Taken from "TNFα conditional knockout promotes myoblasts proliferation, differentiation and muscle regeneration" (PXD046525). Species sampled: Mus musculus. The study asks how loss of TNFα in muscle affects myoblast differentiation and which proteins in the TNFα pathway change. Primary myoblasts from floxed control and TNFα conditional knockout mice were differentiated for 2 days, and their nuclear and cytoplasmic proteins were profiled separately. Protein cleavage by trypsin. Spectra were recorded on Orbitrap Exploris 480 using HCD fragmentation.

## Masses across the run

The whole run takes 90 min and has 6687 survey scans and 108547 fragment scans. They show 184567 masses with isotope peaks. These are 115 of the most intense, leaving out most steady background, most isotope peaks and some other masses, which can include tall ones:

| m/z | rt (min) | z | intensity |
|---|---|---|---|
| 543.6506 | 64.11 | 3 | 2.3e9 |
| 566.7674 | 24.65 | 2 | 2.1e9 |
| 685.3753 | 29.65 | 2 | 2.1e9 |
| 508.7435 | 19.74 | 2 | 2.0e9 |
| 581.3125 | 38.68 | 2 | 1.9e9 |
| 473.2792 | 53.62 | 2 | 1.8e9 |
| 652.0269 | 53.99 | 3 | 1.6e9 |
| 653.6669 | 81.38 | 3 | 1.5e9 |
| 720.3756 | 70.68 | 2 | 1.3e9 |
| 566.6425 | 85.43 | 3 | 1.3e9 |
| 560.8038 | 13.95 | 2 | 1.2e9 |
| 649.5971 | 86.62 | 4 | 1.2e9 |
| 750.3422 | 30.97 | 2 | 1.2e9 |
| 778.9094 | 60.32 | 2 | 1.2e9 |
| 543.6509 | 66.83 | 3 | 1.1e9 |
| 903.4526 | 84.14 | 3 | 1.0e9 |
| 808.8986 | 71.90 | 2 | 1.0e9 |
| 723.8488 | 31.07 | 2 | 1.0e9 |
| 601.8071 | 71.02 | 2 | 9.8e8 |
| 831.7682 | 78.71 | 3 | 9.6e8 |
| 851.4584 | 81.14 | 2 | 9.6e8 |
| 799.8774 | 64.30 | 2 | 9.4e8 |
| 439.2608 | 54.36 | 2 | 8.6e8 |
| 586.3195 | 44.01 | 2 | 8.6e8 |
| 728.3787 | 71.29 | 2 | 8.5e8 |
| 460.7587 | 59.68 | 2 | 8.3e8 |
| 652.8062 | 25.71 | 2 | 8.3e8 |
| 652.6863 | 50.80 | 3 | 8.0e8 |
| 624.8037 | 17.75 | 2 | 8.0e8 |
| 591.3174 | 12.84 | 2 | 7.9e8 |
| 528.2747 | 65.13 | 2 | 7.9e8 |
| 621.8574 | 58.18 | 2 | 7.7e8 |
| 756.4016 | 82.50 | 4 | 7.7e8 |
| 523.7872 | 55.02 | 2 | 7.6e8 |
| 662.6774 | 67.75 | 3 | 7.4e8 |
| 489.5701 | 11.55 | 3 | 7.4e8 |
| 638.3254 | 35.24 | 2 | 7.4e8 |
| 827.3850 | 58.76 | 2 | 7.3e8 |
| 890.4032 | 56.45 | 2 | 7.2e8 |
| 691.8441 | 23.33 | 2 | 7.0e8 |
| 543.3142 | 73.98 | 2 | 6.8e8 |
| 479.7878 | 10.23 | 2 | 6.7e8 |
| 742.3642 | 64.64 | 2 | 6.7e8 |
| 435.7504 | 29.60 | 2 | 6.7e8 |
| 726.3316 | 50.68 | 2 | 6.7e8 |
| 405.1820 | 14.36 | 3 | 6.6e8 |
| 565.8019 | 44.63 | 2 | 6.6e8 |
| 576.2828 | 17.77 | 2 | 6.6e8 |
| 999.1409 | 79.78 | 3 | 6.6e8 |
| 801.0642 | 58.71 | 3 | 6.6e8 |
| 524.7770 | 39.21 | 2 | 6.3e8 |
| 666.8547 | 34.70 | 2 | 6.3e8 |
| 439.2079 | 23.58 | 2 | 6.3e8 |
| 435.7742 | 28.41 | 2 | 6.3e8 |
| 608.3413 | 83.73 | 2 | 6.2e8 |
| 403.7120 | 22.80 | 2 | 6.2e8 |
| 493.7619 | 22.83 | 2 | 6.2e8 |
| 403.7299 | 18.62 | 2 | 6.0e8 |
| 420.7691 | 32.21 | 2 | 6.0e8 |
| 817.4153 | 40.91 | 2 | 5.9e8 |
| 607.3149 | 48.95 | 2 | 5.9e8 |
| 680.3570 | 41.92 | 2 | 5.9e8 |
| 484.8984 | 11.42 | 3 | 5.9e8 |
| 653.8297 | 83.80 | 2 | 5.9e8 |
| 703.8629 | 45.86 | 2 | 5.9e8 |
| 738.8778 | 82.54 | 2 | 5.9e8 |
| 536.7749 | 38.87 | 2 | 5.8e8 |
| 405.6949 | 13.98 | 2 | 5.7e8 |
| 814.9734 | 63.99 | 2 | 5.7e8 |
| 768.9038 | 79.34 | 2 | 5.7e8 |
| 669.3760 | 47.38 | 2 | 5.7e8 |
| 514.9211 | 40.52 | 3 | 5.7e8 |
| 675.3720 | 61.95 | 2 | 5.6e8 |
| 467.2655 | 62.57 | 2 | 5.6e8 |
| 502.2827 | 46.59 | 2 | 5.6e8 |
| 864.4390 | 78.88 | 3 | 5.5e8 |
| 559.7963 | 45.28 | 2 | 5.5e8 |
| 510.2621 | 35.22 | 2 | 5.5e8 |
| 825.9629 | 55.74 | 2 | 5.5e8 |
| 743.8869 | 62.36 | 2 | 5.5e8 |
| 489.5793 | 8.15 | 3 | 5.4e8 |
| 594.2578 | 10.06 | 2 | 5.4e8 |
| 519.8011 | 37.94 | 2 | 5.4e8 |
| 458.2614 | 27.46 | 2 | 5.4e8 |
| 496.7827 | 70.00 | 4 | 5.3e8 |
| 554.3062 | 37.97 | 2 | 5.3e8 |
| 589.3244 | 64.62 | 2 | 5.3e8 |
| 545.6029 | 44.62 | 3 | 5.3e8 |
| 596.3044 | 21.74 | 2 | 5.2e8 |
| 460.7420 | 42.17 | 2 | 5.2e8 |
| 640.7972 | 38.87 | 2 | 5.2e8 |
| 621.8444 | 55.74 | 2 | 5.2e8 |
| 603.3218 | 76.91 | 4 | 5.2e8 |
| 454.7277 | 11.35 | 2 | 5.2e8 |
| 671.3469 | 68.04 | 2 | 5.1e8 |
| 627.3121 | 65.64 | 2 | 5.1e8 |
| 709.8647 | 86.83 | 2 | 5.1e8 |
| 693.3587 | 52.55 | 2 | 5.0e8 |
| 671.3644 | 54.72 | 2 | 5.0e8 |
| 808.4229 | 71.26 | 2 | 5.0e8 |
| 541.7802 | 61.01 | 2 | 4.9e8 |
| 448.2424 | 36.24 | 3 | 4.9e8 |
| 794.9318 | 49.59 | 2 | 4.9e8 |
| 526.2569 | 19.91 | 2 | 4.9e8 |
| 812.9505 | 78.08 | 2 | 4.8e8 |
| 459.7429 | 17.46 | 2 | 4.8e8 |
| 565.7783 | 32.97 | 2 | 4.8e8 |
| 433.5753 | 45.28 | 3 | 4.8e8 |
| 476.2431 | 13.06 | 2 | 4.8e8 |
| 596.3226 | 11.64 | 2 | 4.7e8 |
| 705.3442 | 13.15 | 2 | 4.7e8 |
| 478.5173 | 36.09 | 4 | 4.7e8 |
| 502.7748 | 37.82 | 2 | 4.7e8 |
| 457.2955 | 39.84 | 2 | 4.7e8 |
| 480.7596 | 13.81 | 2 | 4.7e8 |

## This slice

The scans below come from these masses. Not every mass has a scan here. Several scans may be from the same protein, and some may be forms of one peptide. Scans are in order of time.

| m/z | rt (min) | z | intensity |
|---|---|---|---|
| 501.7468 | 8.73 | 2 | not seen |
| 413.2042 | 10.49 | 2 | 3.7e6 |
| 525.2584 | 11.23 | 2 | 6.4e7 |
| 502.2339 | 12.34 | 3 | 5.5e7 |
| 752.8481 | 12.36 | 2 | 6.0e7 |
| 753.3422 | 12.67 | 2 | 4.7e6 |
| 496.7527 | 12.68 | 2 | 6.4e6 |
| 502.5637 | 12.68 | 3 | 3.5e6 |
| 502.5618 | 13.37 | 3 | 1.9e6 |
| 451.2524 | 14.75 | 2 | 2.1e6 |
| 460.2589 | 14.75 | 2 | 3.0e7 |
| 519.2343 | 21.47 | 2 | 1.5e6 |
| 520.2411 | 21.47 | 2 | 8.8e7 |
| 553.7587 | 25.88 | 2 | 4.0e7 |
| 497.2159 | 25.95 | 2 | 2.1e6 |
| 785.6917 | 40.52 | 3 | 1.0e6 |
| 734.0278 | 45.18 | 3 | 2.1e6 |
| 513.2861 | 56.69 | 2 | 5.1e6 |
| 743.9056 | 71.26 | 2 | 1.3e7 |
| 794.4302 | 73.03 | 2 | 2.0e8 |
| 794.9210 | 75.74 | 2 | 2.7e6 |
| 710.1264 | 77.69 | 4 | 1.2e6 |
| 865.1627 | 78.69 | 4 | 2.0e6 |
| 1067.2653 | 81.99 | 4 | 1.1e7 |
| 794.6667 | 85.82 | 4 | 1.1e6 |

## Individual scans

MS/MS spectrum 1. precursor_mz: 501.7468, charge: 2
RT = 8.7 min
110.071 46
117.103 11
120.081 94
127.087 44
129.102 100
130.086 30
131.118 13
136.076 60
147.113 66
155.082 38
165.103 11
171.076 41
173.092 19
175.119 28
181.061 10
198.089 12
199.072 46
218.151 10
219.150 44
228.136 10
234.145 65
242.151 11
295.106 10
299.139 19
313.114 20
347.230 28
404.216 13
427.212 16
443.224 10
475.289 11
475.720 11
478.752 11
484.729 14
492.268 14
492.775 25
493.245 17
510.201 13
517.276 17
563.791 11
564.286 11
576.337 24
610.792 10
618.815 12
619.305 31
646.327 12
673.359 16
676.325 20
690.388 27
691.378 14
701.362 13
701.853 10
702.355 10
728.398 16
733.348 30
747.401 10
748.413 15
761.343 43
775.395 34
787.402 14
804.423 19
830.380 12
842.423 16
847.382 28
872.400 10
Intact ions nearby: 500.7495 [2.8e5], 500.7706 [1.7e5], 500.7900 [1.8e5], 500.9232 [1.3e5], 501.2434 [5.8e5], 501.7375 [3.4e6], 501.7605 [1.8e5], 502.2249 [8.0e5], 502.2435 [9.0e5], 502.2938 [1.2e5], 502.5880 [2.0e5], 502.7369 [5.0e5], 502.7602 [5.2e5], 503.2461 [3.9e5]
Suggested sequence: (+26)-DGNNTQLSK (prob. 85%)
Assigned peaks: y(1)-H2O+ 129.102; y(1)-NH3+ 130.086; y(1)+ 147.113; a(2)+ 171.076; b(2)-H2O+ 181.061; b(2)+ 199.072; y(2)+ 234.145; b(3)-H2O+ 295.106; b(3)+ 313.114; y(3)+ 347.230; y(4)+ 475.289; b(5)-H2O+ 510.201; y(5)+ 576.337; y(6)-NH3+ 673.359; y(7)-NH3+ 787.402; y(7)+ 804.423

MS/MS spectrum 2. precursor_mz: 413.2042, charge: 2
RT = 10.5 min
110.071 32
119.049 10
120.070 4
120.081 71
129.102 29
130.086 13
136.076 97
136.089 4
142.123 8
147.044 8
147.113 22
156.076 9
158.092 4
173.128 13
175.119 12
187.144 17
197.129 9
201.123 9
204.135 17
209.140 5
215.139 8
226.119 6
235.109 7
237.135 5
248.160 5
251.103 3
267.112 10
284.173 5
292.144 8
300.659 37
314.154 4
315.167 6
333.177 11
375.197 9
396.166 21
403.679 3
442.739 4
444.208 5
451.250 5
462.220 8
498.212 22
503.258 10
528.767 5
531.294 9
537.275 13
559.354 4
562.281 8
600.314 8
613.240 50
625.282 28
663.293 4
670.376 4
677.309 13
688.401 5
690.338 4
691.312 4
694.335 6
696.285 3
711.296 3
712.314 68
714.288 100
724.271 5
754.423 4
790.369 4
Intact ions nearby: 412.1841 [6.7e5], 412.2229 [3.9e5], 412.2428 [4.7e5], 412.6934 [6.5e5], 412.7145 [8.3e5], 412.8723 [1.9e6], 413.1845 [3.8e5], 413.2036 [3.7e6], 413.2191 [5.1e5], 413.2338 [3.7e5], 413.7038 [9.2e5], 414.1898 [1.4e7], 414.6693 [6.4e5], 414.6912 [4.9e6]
Suggested sequence: ISYEEGK (prob. 99%)
Assigned peaks: y(1)-H2O+ 129.102; y(1)-NH3+ 130.086; imm. Y 136.076; y(1)+ 147.113; a(2)+ 173.128; b(2)+ 201.123; y(2)+ 204.135; y(3)-H2O+ 315.167; y(3)+ 333.177; y(4)-H2O+ 444.208; y(4)+ 462.220; y(5)+ 625.282; y(6)+ 712.314

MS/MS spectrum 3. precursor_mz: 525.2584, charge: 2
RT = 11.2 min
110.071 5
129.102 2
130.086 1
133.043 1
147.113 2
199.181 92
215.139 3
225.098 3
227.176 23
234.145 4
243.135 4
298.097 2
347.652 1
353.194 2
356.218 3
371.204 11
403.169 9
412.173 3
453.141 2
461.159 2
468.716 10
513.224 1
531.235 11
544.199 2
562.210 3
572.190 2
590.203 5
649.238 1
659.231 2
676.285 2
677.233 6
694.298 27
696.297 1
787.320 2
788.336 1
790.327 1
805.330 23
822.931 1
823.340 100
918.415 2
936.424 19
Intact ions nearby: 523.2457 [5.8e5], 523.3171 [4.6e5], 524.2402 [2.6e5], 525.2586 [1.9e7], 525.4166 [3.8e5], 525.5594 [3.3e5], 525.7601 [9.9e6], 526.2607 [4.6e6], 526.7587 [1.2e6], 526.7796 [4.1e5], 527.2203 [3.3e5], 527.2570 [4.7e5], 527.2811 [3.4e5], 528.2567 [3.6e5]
Suggested sequence: LIEYC(cam)HSK (prob. 99%)
Assigned peaks: imm. H 110.071; y(1)-H2O+ 129.102; y(1)-NH3+ 130.086; imm. C(cam) 133.043; y(1)+ 147.113; a(2)+ 199.181; internal-IE-CO 215.139; internal-HS 225.098; b(2)+ 227.176; y(2)+ 234.145; internal-IE 243.135; internal-C(cam)H 298.097; y(5)++ 347.652; y(3)-H2O+ 353.194; b(3)+ 356.218; y(3)+ 371.204; y(6)-H2O++ 403.169; y(6)++ 412.173; internal-EYC(cam) 453.141; internal-YC(cam)H 461.159; y(7)++ 468.716; y(4)-H2O+ 513.224; y(4)+ 531.235; internal-EYC(cam)H 590.203; y(5)-H2O+ 676.285; y(5)+ 694.298; y(6)-H2O+ 805.330; y(6)+ 823.340; y(7)-H2O+ 918.415; y(7)+ 936.424

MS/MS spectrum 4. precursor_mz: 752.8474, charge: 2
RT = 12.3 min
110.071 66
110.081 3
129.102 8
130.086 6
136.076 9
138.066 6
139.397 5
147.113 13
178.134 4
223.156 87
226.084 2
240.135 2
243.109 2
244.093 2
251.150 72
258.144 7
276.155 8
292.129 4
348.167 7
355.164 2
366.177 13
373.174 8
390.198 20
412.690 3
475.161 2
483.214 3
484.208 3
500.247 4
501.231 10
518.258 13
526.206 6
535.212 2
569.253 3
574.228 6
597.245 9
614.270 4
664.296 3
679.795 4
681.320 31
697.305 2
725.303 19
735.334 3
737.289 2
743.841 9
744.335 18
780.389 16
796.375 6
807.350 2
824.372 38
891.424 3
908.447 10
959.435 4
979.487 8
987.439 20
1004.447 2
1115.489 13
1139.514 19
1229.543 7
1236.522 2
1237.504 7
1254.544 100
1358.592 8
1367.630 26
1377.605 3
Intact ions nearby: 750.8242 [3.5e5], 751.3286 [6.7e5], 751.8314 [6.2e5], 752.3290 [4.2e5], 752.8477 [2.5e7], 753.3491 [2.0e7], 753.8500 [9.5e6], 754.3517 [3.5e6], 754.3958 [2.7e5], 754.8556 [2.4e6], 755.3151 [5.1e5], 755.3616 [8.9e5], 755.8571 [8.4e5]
Suggested sequence: HIDC(cam)AQVYQNEK (prob. 99%)
Assigned peaks: imm. H 110.071; y(1)-H2O+ 129.102; y(1)-NH3+ 130.086; imm. Y 136.076; y(1)+ 147.113; a(2)+ 223.156; internal-NE-H2O 226.084; internal-QN 243.109; internal-NE 244.093; b(2)+ 251.150; y(2)-H2O+ 258.144; y(2)+ 276.155; internal-YQ 292.129; b(3)-H2O+ 348.167; b(3)+ 366.177; y(3)-NH3+ 373.174; y(3)+ 390.198; b(7)++ 412.690; internal-DC(cam)AQ 475.161; y(4)-H2O+ 500.247; y(4)-NH3+ 501.231; y(4)+ 518.258; b(4)+ 526.206; internal-YQNE 535.212; a(5)+ 569.253; b(5)+ 597.245; y(5)-NH3+ 664.296; b(11)++ 679.795; y(5)+ 681.320; a(6)+ 697.305; b(6)+ 725.303; prec-H2O++ 743.841; prec-NH3++ 744.335; y(6)+ 780.389; a(7)+ 796.375; b(7)-NH3+ 807.350; b(7)+ 824.372; y(7)-NH3+ 891.424; y(7)+ 908.447; a(8)+ 959.435; y(8)+ 979.487; b(8)+ 987.439; b(9)+ 1115.489; y(9)+ 1139.514; b(10)+ 1229.543; y(10)-H2O+ 1236.522; y(10)+ 1254.544; b(11)+ 1358.592; y(11)+ 1367.630

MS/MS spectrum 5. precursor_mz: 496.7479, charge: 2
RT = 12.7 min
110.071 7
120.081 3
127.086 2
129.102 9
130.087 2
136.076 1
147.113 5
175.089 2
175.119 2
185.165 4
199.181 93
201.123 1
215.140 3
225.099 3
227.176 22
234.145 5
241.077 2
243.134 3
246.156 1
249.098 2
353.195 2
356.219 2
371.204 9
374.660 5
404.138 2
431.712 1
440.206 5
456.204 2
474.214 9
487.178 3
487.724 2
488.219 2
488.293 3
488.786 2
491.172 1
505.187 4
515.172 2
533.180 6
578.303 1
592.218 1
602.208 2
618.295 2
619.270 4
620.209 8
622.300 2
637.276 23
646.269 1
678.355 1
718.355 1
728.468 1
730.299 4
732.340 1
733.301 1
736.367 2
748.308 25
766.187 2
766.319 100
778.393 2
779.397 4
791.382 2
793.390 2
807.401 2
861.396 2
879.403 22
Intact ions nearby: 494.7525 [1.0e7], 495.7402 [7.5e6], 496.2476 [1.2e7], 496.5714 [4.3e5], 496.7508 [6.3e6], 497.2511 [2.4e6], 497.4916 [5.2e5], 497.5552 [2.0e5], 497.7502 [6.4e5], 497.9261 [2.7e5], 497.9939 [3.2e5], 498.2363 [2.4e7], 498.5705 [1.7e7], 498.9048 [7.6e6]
Against scan 3, this peptide measures about 57.02 Da lighter. The peaks in common include that scan's b(2)+, b(3)+, y(1)+, y(2)+ and y(3)+. Shifted by that mass, divided by the ion's charge: that scan's y(4)+ to 474.214, y(5)+ to 637.276, y(6)+ to 766.319, y(7)+ to 879.403, y(7)++ to 440.206.
Suggested sequence: LIEYCHSK (prob. 99%)
Assigned peaks: imm. H 110.071; y(1)-H2O+ 129.102; y(1)-NH3+ 130.087; imm. Y 136.076; y(1)+ 147.113; a(2)+ 199.181; internal-IE-CO 215.140; internal-HS 225.099; b(2)+ 227.176; y(2)+ 234.145; internal-CH 241.077; internal-IE 243.134; y(3)-H2O+ 353.195; b(3)+ 356.219; y(3)+ 371.204; y(6)-H2O++ 374.660; internal-YCH 404.138; y(7)++ 440.206; y(4)-H2O+ 456.204; y(4)+ 474.214; internal-YCHS 491.172; internal-EYCH 533.180; y(5)-H2O+ 619.270; y(5)+ 637.276; y(6)-H2O+ 748.308; y(6)+ 766.319; y(7)-H2O+ 861.396; y(7)+ 879.403

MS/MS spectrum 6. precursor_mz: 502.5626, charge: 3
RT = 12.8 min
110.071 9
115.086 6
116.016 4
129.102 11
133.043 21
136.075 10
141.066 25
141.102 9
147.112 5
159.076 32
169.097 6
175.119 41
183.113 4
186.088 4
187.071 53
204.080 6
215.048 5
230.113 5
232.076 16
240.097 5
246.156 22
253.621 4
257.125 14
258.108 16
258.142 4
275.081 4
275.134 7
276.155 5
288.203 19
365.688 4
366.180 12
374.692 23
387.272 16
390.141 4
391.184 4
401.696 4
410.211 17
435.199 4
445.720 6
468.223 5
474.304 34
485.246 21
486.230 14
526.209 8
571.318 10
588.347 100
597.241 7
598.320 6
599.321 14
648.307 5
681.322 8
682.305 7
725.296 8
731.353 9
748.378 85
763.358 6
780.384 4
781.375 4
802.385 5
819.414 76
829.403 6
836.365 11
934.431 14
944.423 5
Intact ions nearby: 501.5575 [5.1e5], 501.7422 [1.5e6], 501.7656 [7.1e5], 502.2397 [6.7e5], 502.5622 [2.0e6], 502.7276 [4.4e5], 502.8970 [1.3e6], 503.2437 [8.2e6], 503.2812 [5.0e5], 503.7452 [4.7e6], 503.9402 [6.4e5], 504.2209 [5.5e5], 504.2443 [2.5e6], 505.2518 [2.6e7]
Against scan 4, this peptide measures about 0.99 Da heavier. Recurring here: that scan's b(3)+, b(4)+, b(5)+, b(6)+, y(1)+ and y(2)+. Moved by the same mass: that scan's y(3)+ to 391.184, y(5)+ to 682.305, y(6)+ to 781.375.
Suggested sequence: HIDC(cam)AQVYQN(deam)EK (prob. 90%)
Assigned peaks: imm. H 110.071; y(1)-H2O+ 129.102; imm. C(cam) 133.043; imm. Y 136.075; y(1)+ 147.112; y(2)-H2O+ 258.142; y(2)+ 276.155; b(3)+ 366.180; y(3)+ 391.184; b(4)+ 526.209; b(5)+ 597.241; y(5)+ 682.305; b(6)+ 725.296; y(6)-H2O+ 763.358; y(6)+ 781.375

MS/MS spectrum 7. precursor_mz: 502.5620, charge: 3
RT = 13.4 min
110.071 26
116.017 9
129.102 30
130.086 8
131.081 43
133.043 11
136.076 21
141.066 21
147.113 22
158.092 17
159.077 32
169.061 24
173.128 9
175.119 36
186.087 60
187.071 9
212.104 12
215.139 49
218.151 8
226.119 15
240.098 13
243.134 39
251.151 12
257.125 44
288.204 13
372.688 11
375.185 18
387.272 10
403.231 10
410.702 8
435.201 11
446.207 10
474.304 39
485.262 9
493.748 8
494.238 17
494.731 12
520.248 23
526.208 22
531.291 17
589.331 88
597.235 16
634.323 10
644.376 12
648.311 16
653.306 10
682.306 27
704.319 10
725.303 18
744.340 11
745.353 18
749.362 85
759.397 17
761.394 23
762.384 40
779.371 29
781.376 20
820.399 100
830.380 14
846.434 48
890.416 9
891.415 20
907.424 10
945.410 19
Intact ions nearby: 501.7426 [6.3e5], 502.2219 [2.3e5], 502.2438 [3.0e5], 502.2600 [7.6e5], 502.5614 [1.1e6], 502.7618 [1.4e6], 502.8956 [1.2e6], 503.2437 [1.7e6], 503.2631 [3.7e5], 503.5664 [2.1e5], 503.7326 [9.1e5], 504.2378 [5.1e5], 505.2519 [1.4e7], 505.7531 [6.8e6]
The same precursor as scan 6. Shared peaks include that scan's b(4)+, b(6)+, y(1)+, y(5)+ and y(6)+.
Suggested sequence: HIDC(cam)AQVYQN(deam)EK (prob. 70%); or HIDC(cam)AQVYQ(deam)NEK (prob. 10%)
Assigned peaks, taking the likeliest candidate: imm. H 110.071; y(1)-H2O+ 129.102; y(1)-NH3+ 130.086; imm. C(cam) 133.043; imm. Y 136.076; y(1)+ 147.113; b(2)+ 251.151; b(4)+ 526.208; y(5)+ 682.306; b(6)+ 725.303; y(6)+ 781.376; y(7)-H2O+ 891.415

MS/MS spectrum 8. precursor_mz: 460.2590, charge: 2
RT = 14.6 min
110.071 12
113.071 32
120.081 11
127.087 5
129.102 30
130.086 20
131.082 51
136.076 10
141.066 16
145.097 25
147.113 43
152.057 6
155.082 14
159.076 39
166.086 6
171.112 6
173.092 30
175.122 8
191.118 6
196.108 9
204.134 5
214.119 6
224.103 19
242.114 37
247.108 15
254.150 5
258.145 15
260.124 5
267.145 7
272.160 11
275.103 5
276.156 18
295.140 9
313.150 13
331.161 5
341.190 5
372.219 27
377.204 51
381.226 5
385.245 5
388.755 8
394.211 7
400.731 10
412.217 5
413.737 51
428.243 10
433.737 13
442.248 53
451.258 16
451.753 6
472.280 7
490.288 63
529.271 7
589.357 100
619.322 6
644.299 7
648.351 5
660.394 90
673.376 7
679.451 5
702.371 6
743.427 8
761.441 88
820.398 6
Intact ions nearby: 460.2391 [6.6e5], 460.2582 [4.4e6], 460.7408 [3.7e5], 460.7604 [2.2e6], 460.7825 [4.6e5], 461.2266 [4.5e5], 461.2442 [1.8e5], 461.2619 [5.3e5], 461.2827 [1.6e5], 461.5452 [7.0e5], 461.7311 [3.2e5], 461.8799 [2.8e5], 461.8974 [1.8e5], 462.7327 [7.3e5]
Suggested sequence: GTTAVLTEK (prob. 99%)
Assigned peaks: y(1)-H2O+ 129.102; y(1)-NH3+ 130.086; a(2)+ 131.082; b(2)-H2O+ 141.066; internal-TA-CO 145.097; y(1)+ 147.113; internal-TA-H2O 155.082; b(2)+ 159.076; internal-AV 171.112; internal-TA 173.092; b(3)-H2O+ 242.114; internal-TAV-H2O 254.150; y(2)-H2O+ 258.145; b(3)+ 260.124; internal-TAV 272.160; y(2)+ 276.156; b(4)-H2O+ 313.150; b(4)+ 331.161; y(7)-H2O++ 372.219; y(3)+ 377.204; y(7)++ 381.226; internal-TAVL 385.245; b(5)-H2O+ 412.217; prec-H2O++ 451.258; y(4)-H2O+ 472.280; y(4)+ 490.288; y(5)+ 589.357; y(6)+ 660.394; y(7)-H2O+ 743.427; y(7)+ 761.441

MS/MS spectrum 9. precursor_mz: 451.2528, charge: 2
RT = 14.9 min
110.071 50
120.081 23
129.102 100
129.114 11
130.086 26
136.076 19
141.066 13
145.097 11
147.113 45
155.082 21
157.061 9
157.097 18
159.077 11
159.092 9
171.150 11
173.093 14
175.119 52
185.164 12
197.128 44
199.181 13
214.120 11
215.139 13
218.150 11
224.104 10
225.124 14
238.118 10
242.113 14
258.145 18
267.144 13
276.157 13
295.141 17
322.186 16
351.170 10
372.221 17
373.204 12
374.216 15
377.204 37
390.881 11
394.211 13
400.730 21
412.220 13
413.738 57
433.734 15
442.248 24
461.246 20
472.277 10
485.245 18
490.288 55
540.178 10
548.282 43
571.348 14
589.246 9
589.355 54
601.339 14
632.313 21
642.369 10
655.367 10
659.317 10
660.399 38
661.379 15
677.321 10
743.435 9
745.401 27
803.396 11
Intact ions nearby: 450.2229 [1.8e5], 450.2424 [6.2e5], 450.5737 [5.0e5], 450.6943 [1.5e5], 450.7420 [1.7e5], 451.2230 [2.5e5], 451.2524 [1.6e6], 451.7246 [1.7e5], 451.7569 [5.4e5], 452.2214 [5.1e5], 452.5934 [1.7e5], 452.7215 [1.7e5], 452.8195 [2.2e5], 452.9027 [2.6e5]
Against scan 8, this peptide measures about 18.01 Da lighter. Shared peaks include that scan's b(2)+, y(1)+, y(2)+, y(3)+, y(4)+, y(5)+ and y(6)+. Moved by the same mass, divided by the ion's charge: scan 8's b(3)+ to 242.113, y(7)+ to 743.435, y(7)++ to 372.221.
Suggested sequence: GTT(-h2o)AVLTEK (prob. 85%)
Assigned peaks: y(1)-H2O+ 129.102; y(1)-NH3+ 130.086; b(2)-H2O+ 141.066; y(1)+ 147.113; internal-T(-h2o)A 155.082; b(2)+ 159.077; internal-LT-H2O 197.128; a(3)+ 214.120; internal-LT 215.139; b(3)-H2O+ 224.104; b(3)+ 242.113; y(2)-H2O+ 258.145; y(2)+ 276.157; b(4)-H2O+ 295.141; y(6)-NH3++ 322.186; y(7)++ 372.221; y(3)+ 377.204; b(5)-H2O+ 394.211; b(5)+ 412.220; y(8)-H2O++ 413.738; prec-H2O++ 442.248; y(4)-H2O+ 472.277; y(4)+ 490.288; y(5)-H2O+ 571.348; y(5)+ 589.355; y(6)+ 660.399; y(7)+ 743.435

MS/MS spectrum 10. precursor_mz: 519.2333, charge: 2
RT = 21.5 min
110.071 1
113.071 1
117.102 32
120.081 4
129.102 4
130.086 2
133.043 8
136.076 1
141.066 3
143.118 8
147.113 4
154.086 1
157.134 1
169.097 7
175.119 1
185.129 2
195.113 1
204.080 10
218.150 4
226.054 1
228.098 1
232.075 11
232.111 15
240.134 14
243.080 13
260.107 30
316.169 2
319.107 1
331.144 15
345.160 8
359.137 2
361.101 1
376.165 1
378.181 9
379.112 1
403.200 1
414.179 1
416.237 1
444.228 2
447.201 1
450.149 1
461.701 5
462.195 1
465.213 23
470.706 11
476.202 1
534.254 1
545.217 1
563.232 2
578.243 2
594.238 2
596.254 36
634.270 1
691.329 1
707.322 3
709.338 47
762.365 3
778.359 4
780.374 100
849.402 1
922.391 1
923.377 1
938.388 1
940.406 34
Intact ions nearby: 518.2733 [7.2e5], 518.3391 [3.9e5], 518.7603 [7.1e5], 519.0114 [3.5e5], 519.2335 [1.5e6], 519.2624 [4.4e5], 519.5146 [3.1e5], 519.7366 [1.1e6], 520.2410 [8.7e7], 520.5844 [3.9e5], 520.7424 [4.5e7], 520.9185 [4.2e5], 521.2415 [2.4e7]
Suggested sequence: VC(cam)ALM(ox)S(-h2o)C(cam)AK (prob. 90%)
Assigned peaks: y(1)-H2O+ 129.102; y(1)-NH3+ 130.086; imm. C(cam) 133.043; y(1)+ 147.113; y(2)+ 218.150; a(2)+ 232.111; b(2)+ 260.107; b(3)+ 331.144; y(6)-H2O++ 345.160; y(3)+ 378.181; b(4)+ 444.228; y(4)+ 447.201; y(5)+ 594.238; y(6)+ 707.322; y(7)+ 778.359; y(8)+ 938.388

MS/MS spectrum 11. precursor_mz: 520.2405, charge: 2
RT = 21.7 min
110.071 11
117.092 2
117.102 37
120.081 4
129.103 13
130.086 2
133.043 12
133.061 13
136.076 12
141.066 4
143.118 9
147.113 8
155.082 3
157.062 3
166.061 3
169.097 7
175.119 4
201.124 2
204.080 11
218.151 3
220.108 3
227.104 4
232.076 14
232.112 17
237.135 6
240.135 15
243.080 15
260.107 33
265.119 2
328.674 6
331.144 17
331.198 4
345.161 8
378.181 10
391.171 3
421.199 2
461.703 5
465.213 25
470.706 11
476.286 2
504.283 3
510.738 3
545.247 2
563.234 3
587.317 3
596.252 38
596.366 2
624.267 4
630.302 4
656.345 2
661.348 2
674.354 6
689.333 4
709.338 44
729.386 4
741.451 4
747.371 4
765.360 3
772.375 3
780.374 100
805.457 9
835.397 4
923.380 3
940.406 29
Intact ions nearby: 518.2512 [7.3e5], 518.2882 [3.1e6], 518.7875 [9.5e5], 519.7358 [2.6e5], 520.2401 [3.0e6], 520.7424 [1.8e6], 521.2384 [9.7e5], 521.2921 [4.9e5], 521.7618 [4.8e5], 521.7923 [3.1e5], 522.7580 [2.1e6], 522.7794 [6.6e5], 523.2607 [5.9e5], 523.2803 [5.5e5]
Relative to scan 10, the neutral mass is about 2.01 Da heavier. Shared peaks include scan 10's b(2)+, b(3)+, y(1)+, y(2)+ and y(3)+. Shifted by that mass: scan 10's y(5)+ to 596.252, y(6)+ to 709.338, y(7)+ to 780.374, y(8)+ to 940.406.
Suggested sequence: VC(cam)ALMSC(cam)AK (prob. 99%)
Assigned peaks: y(1)-H2O+ 129.103; y(1)-NH3+ 130.086; imm. C(cam) 133.043; y(1)+ 147.113; y(2)-NH3+ 201.124; internal-C(cam)A-CO 204.080; y(2)+ 218.151; internal-C(cam)A 232.076; a(2)+ 232.112; b(2)+ 260.107; b(3)+ 331.144; internal-C(cam)AL 345.161; y(3)+ 378.181; y(8)-H2O++ 461.703; y(4)+ 465.213; y(8)++ 470.706; y(5)+ 596.252; y(6)+ 709.338; y(7)+ 780.374; y(8)-NH3+ 923.380; y(8)+ 940.406

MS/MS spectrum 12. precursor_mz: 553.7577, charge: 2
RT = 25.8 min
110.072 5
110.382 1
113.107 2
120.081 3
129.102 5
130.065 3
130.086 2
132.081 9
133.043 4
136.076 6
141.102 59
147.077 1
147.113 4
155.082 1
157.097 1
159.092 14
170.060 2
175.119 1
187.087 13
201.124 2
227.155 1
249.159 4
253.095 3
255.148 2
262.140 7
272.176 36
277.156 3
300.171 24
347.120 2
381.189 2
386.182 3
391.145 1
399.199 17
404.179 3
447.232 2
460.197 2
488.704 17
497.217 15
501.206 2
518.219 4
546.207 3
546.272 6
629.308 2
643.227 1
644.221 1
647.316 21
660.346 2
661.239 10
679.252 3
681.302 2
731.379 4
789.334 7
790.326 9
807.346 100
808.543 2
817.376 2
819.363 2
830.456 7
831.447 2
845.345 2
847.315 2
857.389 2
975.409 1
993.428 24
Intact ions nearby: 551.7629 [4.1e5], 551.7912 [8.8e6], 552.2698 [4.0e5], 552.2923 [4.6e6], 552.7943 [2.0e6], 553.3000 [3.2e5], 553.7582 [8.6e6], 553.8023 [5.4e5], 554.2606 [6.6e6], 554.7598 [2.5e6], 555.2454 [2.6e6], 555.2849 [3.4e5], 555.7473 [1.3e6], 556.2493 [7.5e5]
Suggested sequence: LWC(cam)TFHDK (prob. 99%)
Assigned peaks: imm. H 110.072; imm. F 120.081; y(1)-H2O+ 129.102; y(1)-NH3+ 130.086; imm. C(cam) 133.043; y(1)+ 147.113; imm. W 159.092; internal-HD 253.095; y(2)+ 262.140; a(2)+ 272.176; b(2)+ 300.171; internal-WC(cam) 347.120; y(3)-H2O+ 381.189; internal-TFH 386.182; y(3)+ 399.199; y(6)++ 404.179; b(3)+ 460.197; y(7)-NH3++ 488.704; y(7)++ 497.217; y(4)+ 546.272; y(5)-H2O+ 629.308; y(5)+ 647.316; y(6)-H2O+ 789.334; y(6)-NH3+ 790.326; y(6)+ 807.346; y(7)-H2O+ 975.409; y(7)+ 993.428

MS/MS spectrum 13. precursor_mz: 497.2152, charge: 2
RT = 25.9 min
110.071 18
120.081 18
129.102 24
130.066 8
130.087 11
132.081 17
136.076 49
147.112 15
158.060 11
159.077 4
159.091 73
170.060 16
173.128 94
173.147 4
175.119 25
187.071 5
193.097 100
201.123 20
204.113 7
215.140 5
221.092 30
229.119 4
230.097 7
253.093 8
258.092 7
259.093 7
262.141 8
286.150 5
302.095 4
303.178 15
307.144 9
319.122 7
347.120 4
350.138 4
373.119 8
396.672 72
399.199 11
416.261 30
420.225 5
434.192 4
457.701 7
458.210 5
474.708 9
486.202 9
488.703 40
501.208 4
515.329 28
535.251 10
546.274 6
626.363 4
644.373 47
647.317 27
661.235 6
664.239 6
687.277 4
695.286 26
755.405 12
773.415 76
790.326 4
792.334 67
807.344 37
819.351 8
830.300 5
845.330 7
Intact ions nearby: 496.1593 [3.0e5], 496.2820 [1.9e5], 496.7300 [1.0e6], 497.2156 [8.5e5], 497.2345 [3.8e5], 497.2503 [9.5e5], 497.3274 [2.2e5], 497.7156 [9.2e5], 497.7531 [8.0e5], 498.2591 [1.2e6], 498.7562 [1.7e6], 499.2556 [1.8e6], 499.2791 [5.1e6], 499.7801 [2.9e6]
Compared with scan 12, this peptide measures about 113.09 Da lighter. The peaks in common include scan 12's y(1)+, y(2)+, y(3)+, y(4)+, y(5)+ and y(6)+. Moved by the same mass: that scan's b(3)+ to 347.120 (b(2)+ here).
Suggested sequence: WC(cam)TFHDK (prob. 95%)
Assigned peaks: imm. H 110.071; imm. F 120.081; y(1)-H2O+ 129.102; y(1)-NH3+ 130.087; y(1)+ 147.112; imm. W 159.091; y(2)+ 262.141; a(2)+ 319.122; b(2)+ 347.120; y(3)+ 399.199; prec-NH3++ 488.703; internal-TFHD 501.208; y(4)+ 546.274; y(5)+ 647.317; y(6)-NH3+ 790.326; y(6)+ 807.344

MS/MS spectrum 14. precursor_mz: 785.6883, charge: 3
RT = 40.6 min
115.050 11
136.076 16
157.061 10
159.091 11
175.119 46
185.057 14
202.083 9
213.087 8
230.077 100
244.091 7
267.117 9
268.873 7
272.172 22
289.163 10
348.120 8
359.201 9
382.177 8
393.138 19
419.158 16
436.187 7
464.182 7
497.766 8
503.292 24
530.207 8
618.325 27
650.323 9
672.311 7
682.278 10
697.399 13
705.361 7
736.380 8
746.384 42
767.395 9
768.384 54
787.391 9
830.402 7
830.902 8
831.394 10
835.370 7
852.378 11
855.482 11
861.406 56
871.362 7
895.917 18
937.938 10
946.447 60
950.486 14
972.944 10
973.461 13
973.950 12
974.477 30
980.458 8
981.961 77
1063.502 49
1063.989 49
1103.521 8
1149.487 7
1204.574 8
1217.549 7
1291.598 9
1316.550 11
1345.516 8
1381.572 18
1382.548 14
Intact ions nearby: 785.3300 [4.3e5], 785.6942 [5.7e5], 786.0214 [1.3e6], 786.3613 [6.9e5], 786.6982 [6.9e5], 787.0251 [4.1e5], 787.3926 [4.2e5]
Suggested sequence: N(deam)NYATMRPDSTEIDQDTINR (prob. 55%); or NN(deam)YATMRPDSTEIDQDTINR (prob. 45%)
Assigned peaks, taking the likeliest candidate: imm. Y 136.076; y(1)+ 175.119; a(2)+ 202.083; internal-PD 213.087; b(2)+ 230.077; y(2)+ 289.163; b(3)+ 393.138; a(4)+ 436.187; b(4)+ 464.182; y(4)+ 503.292; internal-PDSTE 530.207; y(5)+ 618.325; b(12)-H2O++ 682.278; y(6)+ 746.384; y(14)++ 830.402; y(14)++ M+1 830.902; b(7)+ 852.378; y(7)+ 861.406; y(15)++ 895.917; y(16)-NH3++ 937.938; y(16)++ 946.447; y(17)-H2O++ 972.944; y(17)-NH3++ 973.461; y(8)+ 974.477; y(17)++ 981.961; y(18)++ 1063.502; y(9)+ 1103.521; y(10)+ 1204.574; y(11)+ 1291.598; b(12)+ 1381.572

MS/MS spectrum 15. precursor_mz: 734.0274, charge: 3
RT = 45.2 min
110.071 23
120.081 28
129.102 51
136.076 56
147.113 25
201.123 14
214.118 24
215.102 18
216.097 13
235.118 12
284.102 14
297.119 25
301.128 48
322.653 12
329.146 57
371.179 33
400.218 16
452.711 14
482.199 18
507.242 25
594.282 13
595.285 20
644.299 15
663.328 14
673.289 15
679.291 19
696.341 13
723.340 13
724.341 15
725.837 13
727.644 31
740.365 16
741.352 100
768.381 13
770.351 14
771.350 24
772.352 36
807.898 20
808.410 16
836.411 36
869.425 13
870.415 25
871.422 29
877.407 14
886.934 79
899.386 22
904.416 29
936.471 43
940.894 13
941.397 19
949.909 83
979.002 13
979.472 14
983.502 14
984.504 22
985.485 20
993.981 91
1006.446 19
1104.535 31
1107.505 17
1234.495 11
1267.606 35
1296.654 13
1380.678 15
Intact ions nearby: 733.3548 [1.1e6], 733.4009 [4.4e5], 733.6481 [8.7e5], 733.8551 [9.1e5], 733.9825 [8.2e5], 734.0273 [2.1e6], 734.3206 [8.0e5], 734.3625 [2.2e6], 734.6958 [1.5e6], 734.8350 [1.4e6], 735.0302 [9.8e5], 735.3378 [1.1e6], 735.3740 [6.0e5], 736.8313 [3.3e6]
Suggested sequence: GGVDVTGPHLYSIYPHGSTDK (prob. 99%)
Assigned peaks: imm. H 110.071; y(1)-H2O+ 129.102; imm. Y 136.076; y(1)+ 147.113; internal-VT 201.123; b(3)+ 214.118; internal-VD 215.102; internal-PH 235.118; y(6)++ 322.653; b(4)+ 329.146; y(7)++ 371.179; y(8)++ 452.711; y(5)+ 507.242; y(6)+ 644.299; y(7)-H2O+ 723.340; y(7)+ 741.352; y(14)++ 807.898; y(15)++ 836.411; y(16)++ 886.934; y(8)+ 904.416; y(17)++ 936.471; y(18)++ 993.981; y(10)+ 1104.535; y(11)+ 1267.606; b(13)+ 1296.654; y(12)+ 1380.678

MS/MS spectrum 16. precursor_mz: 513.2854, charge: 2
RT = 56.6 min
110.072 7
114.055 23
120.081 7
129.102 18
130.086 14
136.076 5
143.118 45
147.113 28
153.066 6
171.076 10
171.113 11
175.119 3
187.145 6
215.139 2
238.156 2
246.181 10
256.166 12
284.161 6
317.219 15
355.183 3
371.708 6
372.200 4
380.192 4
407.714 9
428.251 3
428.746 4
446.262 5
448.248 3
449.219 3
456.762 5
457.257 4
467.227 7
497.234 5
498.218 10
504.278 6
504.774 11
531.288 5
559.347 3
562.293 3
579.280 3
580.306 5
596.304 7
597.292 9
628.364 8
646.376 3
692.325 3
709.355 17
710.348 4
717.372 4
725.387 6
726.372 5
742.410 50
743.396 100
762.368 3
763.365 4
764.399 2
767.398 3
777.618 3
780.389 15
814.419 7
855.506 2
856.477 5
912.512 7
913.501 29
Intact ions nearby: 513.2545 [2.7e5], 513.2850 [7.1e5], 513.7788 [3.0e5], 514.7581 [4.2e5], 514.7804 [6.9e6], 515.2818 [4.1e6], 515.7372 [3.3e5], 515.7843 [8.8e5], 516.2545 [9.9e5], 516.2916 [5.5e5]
Suggested sequence: PPGQVTEAVK (prob. 99%)
Assigned peaks: y(1)-H2O+ 129.102; y(1)-NH3+ 130.086; y(1)+ 147.113; y(2)+ 246.181; y(3)+ 317.219; b(4)+ 380.192; y(8)-NH3++ 407.714; y(4)-H2O+ 428.251; y(4)+ 446.262; prec-H2O++ 504.278; prec-NH3++ 504.774; b(6)-H2O+ 562.293; b(6)+ 580.306; y(6)-H2O+ 628.364; y(6)+ 646.376; b(7)-NH3+ 692.325; b(7)+ 709.355; b(8)-H2O+ 762.368; b(8)-NH3+ 763.365; b(8)+ 780.389; y(8)-NH3+ 814.419

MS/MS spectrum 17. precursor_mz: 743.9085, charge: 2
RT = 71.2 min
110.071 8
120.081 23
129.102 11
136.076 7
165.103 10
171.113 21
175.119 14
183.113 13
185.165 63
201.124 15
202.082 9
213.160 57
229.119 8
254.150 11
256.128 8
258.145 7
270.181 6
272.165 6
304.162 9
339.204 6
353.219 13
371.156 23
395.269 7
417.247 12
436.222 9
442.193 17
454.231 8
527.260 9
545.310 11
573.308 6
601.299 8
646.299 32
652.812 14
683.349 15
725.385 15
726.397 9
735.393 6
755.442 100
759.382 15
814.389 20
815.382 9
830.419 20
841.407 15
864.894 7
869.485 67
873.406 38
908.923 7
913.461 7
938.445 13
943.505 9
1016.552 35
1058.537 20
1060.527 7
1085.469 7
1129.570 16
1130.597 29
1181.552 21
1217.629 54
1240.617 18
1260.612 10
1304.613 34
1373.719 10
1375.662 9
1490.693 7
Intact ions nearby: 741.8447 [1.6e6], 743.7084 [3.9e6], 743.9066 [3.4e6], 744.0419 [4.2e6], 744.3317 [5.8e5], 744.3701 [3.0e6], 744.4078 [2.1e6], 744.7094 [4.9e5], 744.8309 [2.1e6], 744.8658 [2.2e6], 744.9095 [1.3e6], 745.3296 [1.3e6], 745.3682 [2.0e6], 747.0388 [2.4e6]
Suggested sequence: IGVSNFNPLQIER (prob. 99%)
Assigned peaks: imm. F 120.081; b(2)+ 171.113; y(1)+ 175.119; b(3)+ 270.181; y(2)+ 304.162; b(4)-H2O+ 339.204; y(3)+ 417.247; b(5)-NH3+ 454.231; y(4)+ 545.310; b(6)-NH3+ 601.299; prec-NH3++ 735.393; y(6)+ 755.442; y(7)+ 869.485; y(8)+ 1016.552; y(9)+ 1130.597; y(10)+ 1217.629; y(12)+ 1373.719

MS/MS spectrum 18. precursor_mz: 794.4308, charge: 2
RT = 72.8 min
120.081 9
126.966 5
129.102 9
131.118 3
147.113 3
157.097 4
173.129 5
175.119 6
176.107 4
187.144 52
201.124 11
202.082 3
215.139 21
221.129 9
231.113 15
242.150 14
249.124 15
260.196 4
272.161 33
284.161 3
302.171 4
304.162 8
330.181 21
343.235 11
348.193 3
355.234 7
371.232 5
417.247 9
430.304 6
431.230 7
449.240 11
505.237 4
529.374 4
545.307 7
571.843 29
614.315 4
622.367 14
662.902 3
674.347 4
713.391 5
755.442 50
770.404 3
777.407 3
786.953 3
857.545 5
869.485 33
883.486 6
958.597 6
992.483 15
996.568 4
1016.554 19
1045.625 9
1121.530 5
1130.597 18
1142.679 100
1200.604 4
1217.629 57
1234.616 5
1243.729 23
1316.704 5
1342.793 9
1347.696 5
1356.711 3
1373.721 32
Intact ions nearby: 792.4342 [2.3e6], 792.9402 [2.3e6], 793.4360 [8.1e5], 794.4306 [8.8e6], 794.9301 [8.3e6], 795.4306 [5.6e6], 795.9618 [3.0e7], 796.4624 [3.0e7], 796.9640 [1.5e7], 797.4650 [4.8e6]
Compared with scan 17, the neutral mass is about 101.04 Da heavier. Shared peaks include scan 17's y(3)+, y(4)+, y(6)+, y(7)+, y(8)+, y(9)+, y(10)+ and y(12)+. Moved by the same mass: that scan's b(2)+ to 272.161 (b(3)+ here), b(3)+ to 371.232 (b(4)+ here).
Suggested sequence: TIGVSNFNPLQIER (prob. 99%)
Assigned peaks: imm. F 120.081; internal-GV-CO 129.102; internal-GV 157.097; y(1)+ 175.119; a(2)+ 187.144; internal-SN 202.082; b(2)+ 215.139; internal-LQ 242.150; b(3)+ 272.161; y(2)+ 304.162; a(4)+ 343.235; internal-LQI 355.234; b(4)+ 371.232; y(3)+ 417.247; y(4)+ 545.307; y(6)+ 755.442; y(7)+ 869.485; y(8)+ 1016.554; y(9)+ 1130.597; y(10)-NH3+ 1200.604; y(10)+ 1217.629; y(11)+ 1316.704; y(12)+ 1373.721

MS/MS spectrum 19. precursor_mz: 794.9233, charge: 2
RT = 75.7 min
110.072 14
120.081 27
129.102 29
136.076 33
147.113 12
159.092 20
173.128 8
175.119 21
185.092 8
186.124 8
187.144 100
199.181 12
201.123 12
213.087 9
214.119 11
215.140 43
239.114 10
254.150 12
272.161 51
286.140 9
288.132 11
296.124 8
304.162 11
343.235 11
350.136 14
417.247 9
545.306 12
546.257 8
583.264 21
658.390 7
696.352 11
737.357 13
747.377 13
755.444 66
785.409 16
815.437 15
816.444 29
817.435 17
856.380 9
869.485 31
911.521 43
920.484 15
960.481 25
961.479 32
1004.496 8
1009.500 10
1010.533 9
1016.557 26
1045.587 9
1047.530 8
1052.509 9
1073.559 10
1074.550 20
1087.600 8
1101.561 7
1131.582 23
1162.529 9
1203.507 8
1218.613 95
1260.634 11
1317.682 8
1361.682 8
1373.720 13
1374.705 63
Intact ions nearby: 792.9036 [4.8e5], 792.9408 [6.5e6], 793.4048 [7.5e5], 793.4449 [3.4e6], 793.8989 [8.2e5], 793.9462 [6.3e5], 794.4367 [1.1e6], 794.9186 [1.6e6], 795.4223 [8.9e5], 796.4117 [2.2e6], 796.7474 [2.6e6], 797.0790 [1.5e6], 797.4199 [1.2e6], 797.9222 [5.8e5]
Against scan 18, this peptide measures about 0.99 Da heavier. The peaks in common include scan 18's b(3)+, y(1)+, y(2)+, y(3)+, y(4)+, y(6)+, y(7)+ and y(8)+. Moved by the same mass: that scan's y(9)+ to 1131.582, y(10)+ to 1218.613, y(11)+ to 1317.682, y(12)+ to 1374.705.
Suggested sequence: TIGVSN(deam)FNPLQIER (prob. 99%)
Assigned peaks: imm. F 120.081; y(1)+ 175.119; a(2)+ 187.144; b(2)+ 215.140; b(3)-H2O+ 254.150; b(3)+ 272.161; y(2)+ 304.162; internal-SN(deam)F 350.136; y(3)+ 417.247; y(4)+ 545.306; y(5)+ 658.390; y(6)+ 755.444; y(7)+ 869.485; y(8)+ 1016.557; y(9)+ 1131.582; y(10)+ 1218.613; y(11)+ 1317.682; y(12)+ 1374.705

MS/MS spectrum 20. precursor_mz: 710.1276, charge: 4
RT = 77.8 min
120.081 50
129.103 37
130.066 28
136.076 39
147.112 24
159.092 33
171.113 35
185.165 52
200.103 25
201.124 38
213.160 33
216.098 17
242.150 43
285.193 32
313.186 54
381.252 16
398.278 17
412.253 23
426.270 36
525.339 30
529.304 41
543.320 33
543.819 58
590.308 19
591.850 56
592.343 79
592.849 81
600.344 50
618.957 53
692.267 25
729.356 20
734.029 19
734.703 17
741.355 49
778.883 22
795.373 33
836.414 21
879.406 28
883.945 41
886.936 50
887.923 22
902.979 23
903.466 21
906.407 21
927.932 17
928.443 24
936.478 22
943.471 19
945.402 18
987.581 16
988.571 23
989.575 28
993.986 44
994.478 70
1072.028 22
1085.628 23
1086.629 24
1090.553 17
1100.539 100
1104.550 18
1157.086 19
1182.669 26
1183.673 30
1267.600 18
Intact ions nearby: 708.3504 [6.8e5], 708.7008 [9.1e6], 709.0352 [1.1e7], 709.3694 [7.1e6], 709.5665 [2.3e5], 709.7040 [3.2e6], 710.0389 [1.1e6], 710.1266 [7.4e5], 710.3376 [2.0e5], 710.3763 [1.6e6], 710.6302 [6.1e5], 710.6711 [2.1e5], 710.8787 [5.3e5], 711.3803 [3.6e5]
Against scan 15, this peptide measures about 637.42 Da heavier. Recurring here: scan 15's y(1)+, y(7)+, y(10)+, y(11)+, y(15)++, y(16)++, y(17)++ and y(18)++.
Suggested sequence: IGAALVLGGVDVTGPHLYSIYPHGSTDK (prob. 99%)
Assigned peaks: y(1)-H2O+ 129.103; imm. Y 136.076; y(1)+ 147.112; b(2)+ 171.113; internal-GAA 200.103; b(3)+ 242.150; a(4)+ 285.193; b(4)+ 313.186; a(5)+ 398.278; b(5)+ 426.270; b(6)+ 525.339; y(21)+++ 734.029; y(7)+ 741.355; y(15)++ 836.414; y(16)++ 886.936; y(17)++ 936.478; y(18)++ 993.986; y(20)++ 1072.028; y(21)++ 1100.539; y(10)+ 1104.550; y(22)++ 1157.086; y(11)+ 1267.600

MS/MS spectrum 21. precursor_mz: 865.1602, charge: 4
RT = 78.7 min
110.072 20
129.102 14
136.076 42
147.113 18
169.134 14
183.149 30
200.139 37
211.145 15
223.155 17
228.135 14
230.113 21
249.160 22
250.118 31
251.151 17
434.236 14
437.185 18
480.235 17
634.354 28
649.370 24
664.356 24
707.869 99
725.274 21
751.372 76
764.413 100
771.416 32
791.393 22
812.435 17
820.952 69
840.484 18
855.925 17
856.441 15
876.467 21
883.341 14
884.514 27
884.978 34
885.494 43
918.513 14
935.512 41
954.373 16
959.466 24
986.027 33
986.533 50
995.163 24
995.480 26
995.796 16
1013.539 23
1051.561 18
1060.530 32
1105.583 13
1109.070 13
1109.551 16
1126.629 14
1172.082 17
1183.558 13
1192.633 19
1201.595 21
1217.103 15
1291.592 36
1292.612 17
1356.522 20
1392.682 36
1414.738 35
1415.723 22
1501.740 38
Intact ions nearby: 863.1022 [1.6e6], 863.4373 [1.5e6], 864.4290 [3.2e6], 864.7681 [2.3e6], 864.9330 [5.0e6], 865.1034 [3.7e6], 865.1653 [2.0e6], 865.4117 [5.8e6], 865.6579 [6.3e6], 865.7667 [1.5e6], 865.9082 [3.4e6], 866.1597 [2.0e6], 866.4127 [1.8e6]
Suggested sequence: IYC(cam)C(cam)GAGTAADTDMTTQLISSNLELHSLTTGR (prob. 99%)
Assigned peaks: imm. H 110.072; imm. Y 136.076; internal-NL-CO 200.139; internal-LH-CO 223.155; internal-NL 228.135; internal-TQ 230.113; a(2)+ 249.160; internal-LH 251.151; y(4)+ 434.236; b(3)+ 437.185; y(6)+ 634.354; y(12)++ 664.356; y(13)++ 707.869; b(6)+ 725.274; y(14)++ 764.413; y(7)+ 771.416; y(15)-NH3++ 812.435; y(15)++ 820.952; y(16)-NH3++ 876.467; b(8)+ 883.341; y(16)++ 884.978; y(17)++ 935.512; b(9)+ 954.373; y(18)++ 986.027; y(18)++ M+1 986.533; y(9)+ 1013.539; y(19)++ 1051.561; y(20)++ 1109.070; y(10)+ 1126.629; y(22)++ 1217.103; b(13)+ 1356.522; y(13)+ 1414.738

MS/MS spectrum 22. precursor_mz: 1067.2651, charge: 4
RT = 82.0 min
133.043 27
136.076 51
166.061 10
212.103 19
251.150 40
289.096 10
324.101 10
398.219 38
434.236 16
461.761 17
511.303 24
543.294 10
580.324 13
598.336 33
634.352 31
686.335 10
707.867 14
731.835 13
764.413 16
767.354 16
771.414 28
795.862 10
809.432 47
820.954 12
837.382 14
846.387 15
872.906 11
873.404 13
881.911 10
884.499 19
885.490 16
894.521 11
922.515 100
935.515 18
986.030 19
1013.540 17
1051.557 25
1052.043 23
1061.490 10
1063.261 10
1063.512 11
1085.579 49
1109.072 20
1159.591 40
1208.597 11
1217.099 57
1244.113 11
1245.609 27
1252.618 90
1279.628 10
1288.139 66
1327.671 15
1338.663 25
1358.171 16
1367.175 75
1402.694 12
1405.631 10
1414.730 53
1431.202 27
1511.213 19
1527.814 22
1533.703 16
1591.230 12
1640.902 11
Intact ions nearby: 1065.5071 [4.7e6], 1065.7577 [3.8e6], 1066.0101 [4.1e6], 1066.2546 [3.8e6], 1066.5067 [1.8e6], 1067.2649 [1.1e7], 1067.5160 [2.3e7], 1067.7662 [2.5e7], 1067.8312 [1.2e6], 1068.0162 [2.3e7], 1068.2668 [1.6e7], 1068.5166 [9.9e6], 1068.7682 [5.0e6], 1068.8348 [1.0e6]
Relative to scan 21, the neutral mass is about 808.42 Da heavier. The peaks in common include that scan's y(13)++, y(14)++, y(15)++, y(17)++, y(18)++, y(19)++, y(20)++ and y(22)++. Shifted by that mass: that scan's b(3)+ to 1245.609 (b(10)+ here), b(6)+ to 1533.703 (b(13)+ here).
Suggested sequence: IHFISPNIYC(cam)C(cam)GAGTAADTDMTTQLISSNLELHSLTTGR (prob. 99%)
Assigned peaks: imm. C(cam) 133.043; imm. Y 136.076; internal-PN 212.103; b(2)+ 251.150; internal-C(cam)GA 289.096; internal-YC(cam) 324.101; b(3)+ 398.219; y(4)+ 434.236; b(8)++ 461.761; b(4)+ 511.303; b(9)++ 543.294; b(5)-H2O+ 580.324; b(5)+ 598.336; y(6)+ 634.352; y(13)++ 707.867; b(12)++ 731.835; y(14)++ 764.413; b(13)++ 767.354; y(7)+ 771.414; b(14)++ 795.862; b(7)+ 809.432; y(15)++ 820.954; b(15)-H2O++ 837.382; b(15)++ 846.387; b(16)-H2O++ 872.906; b(16)-H2O++ M+1 873.404; b(16)++ 881.911; y(8)+ 884.499; a(8)+ 894.521; b(8)+ 922.515; y(17)++ 935.515; y(18)++ 986.030; y(9)+ 1013.540; y(19)++ 1051.557; b(9)+ 1085.579; y(20)++ 1109.072; y(21)++ 1159.591; y(22)-NH3++ 1208.597; y(22)++ 1217.099; y(23)-NH3++ 1244.113; b(10)+ 1245.609; y(23)++ 1252.618; y(24)-NH3++ 1279.628; y(24)++ 1288.139; y(25)++ 1338.663; y(26)-H2O++ 1358.171; y(26)++ 1367.175; y(27)++ 1402.694; b(11)+ 1405.631; y(13)+ 1414.730; y(28)++ 1431.202; y(29)++ 1511.213; y(14)+ 1527.814; b(13)+ 1533.703; y(30)++ 1591.230; y(15)+ 1640.902

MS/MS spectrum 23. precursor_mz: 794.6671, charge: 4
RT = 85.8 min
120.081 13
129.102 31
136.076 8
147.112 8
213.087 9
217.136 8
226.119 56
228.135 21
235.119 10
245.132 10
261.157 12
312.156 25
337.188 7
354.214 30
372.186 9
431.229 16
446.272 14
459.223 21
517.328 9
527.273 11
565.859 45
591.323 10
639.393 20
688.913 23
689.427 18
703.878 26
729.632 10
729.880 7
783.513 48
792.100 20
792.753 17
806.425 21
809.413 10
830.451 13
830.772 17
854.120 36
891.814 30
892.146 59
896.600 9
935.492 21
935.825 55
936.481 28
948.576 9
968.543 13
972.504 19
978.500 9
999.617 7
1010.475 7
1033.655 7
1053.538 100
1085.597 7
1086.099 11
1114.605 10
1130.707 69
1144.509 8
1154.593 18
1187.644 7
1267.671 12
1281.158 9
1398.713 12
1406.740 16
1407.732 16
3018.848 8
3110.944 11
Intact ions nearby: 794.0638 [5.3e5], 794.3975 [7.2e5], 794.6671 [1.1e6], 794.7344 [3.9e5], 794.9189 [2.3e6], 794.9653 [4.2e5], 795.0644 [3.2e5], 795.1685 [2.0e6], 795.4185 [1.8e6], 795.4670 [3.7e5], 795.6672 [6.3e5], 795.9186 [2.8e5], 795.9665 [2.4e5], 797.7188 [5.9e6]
Suggested sequence: GSVQMLADFGPHGVLFLPQKPFFTDGTLR (prob. 90%)
Assigned peaks: imm. F 120.081; b(3)-H2O+ 226.119; internal-PQK 354.214; b(4)+ 372.186; y(4)+ 446.272; y(9)++ 527.273; y(10)++ 591.323; y(12)++ 703.878; y(21)+++ 792.100; y(7)+ 809.413; y(23)+++ 854.120; y(24)+++ 891.814; y(24)+++ M+1 892.146; y(25)+++ 935.492; y(25)+++ M+1 935.825; y(17)++ 968.543; y(9)+ 1053.538; y(19)++ 1085.597; y(19)++ M+1 1086.099; y(21)++ 1187.644; y(12)+ 1406.740; y(12)+ M+1 1407.732

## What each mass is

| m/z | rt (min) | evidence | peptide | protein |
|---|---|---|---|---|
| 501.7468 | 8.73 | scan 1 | (+26)-DGNNTQLSK | S100a11 |
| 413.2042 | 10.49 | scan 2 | ISYEEGK | Rheb |
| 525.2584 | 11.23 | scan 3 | LIEYC(cam)HSK | Akr1b1 |
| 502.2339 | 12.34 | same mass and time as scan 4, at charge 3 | HIDC(cam)AQVYQNEK | Akr1b1 |
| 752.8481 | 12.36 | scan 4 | HIDC(cam)AQVYQNEK | Akr1b1 |
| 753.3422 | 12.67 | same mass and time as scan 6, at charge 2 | HIDC(cam)AQVYQN(deam)EK | Akr1b1 |
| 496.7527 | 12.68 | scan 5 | LIEYCHSK | Akr1b1 |
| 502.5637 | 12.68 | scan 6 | HIDC(cam)AQVYQN(deam)EK | Akr1b1 |
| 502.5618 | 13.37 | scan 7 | HIDC(cam)AQVYQN(deam)EK (site uncertain) | Akr1b1 |
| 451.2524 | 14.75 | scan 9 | GTT(-h2o)AVLTEK | Psmb7 |
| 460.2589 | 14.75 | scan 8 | GTTAVLTEK | Psmb7 |
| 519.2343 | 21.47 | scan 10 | VC(cam)ALM(ox)S(-h2o)C(cam)AK | Akr1b1 |
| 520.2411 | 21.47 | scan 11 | VC(cam)ALMSC(cam)AK | Akr1b1 |
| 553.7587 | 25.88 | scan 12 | LWC(cam)TFHDK | Akr1b1 |
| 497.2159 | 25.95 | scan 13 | WC(cam)TFHDK | Akr1b1 |
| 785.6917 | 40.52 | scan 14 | N(deam)NYATMRPDSTEIDQDTINR (site uncertain) | Col6a2 |
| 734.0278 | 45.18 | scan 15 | GGVDVTGPHLYSIYPHGSTDK | Psmb7 |
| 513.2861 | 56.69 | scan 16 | PPGQVTEAVK | Akr1b1 |
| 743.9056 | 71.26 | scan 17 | IGVSNFNPLQIER | Akr1b1 |
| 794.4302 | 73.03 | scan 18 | TIGVSNFNPLQIER | Akr1b1 |
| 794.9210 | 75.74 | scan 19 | TIGVSN(deam)FNPLQIER | Akr1b1 |
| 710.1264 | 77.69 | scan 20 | IGAALVLGGVDVTGPHLYSIYPHGSTDK | Psmb7 |
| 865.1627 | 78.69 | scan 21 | IYC(cam)C(cam)GAGTAADTDMTTQLISSNLELHSLTTGR | Psmb7 |
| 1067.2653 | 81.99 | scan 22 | IHFISPNIYC(cam)C(cam)GAGTAADTDMTTQLISSNLELHSLTTGR | Psmb7 |
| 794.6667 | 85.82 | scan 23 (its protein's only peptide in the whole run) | GSVQMLADFGPHGVLFLPQKPFFTDGTLR | Abcd4 (rests on one peptide) |

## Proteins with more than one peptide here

- Scans 3, 4, 5, 6, 7, 10, 11, 12, 13, 16, 17, 18 and 19: 8 peptides of Aldo-keto reductase family 1 member B1 (Akr1b1, P45376). These scans cover residues 24-33, 42-53, 79-86, 156-169, 196-203 and 298-306 of its 316 residues.
- Scans 8, 9, 15, 20, 21 and 22: 5 peptides of Proteasome subunit beta type-7 (Psmb7, P70195). These scans cover residues 77-115, 137-164 and 250-258 of its 277 residues.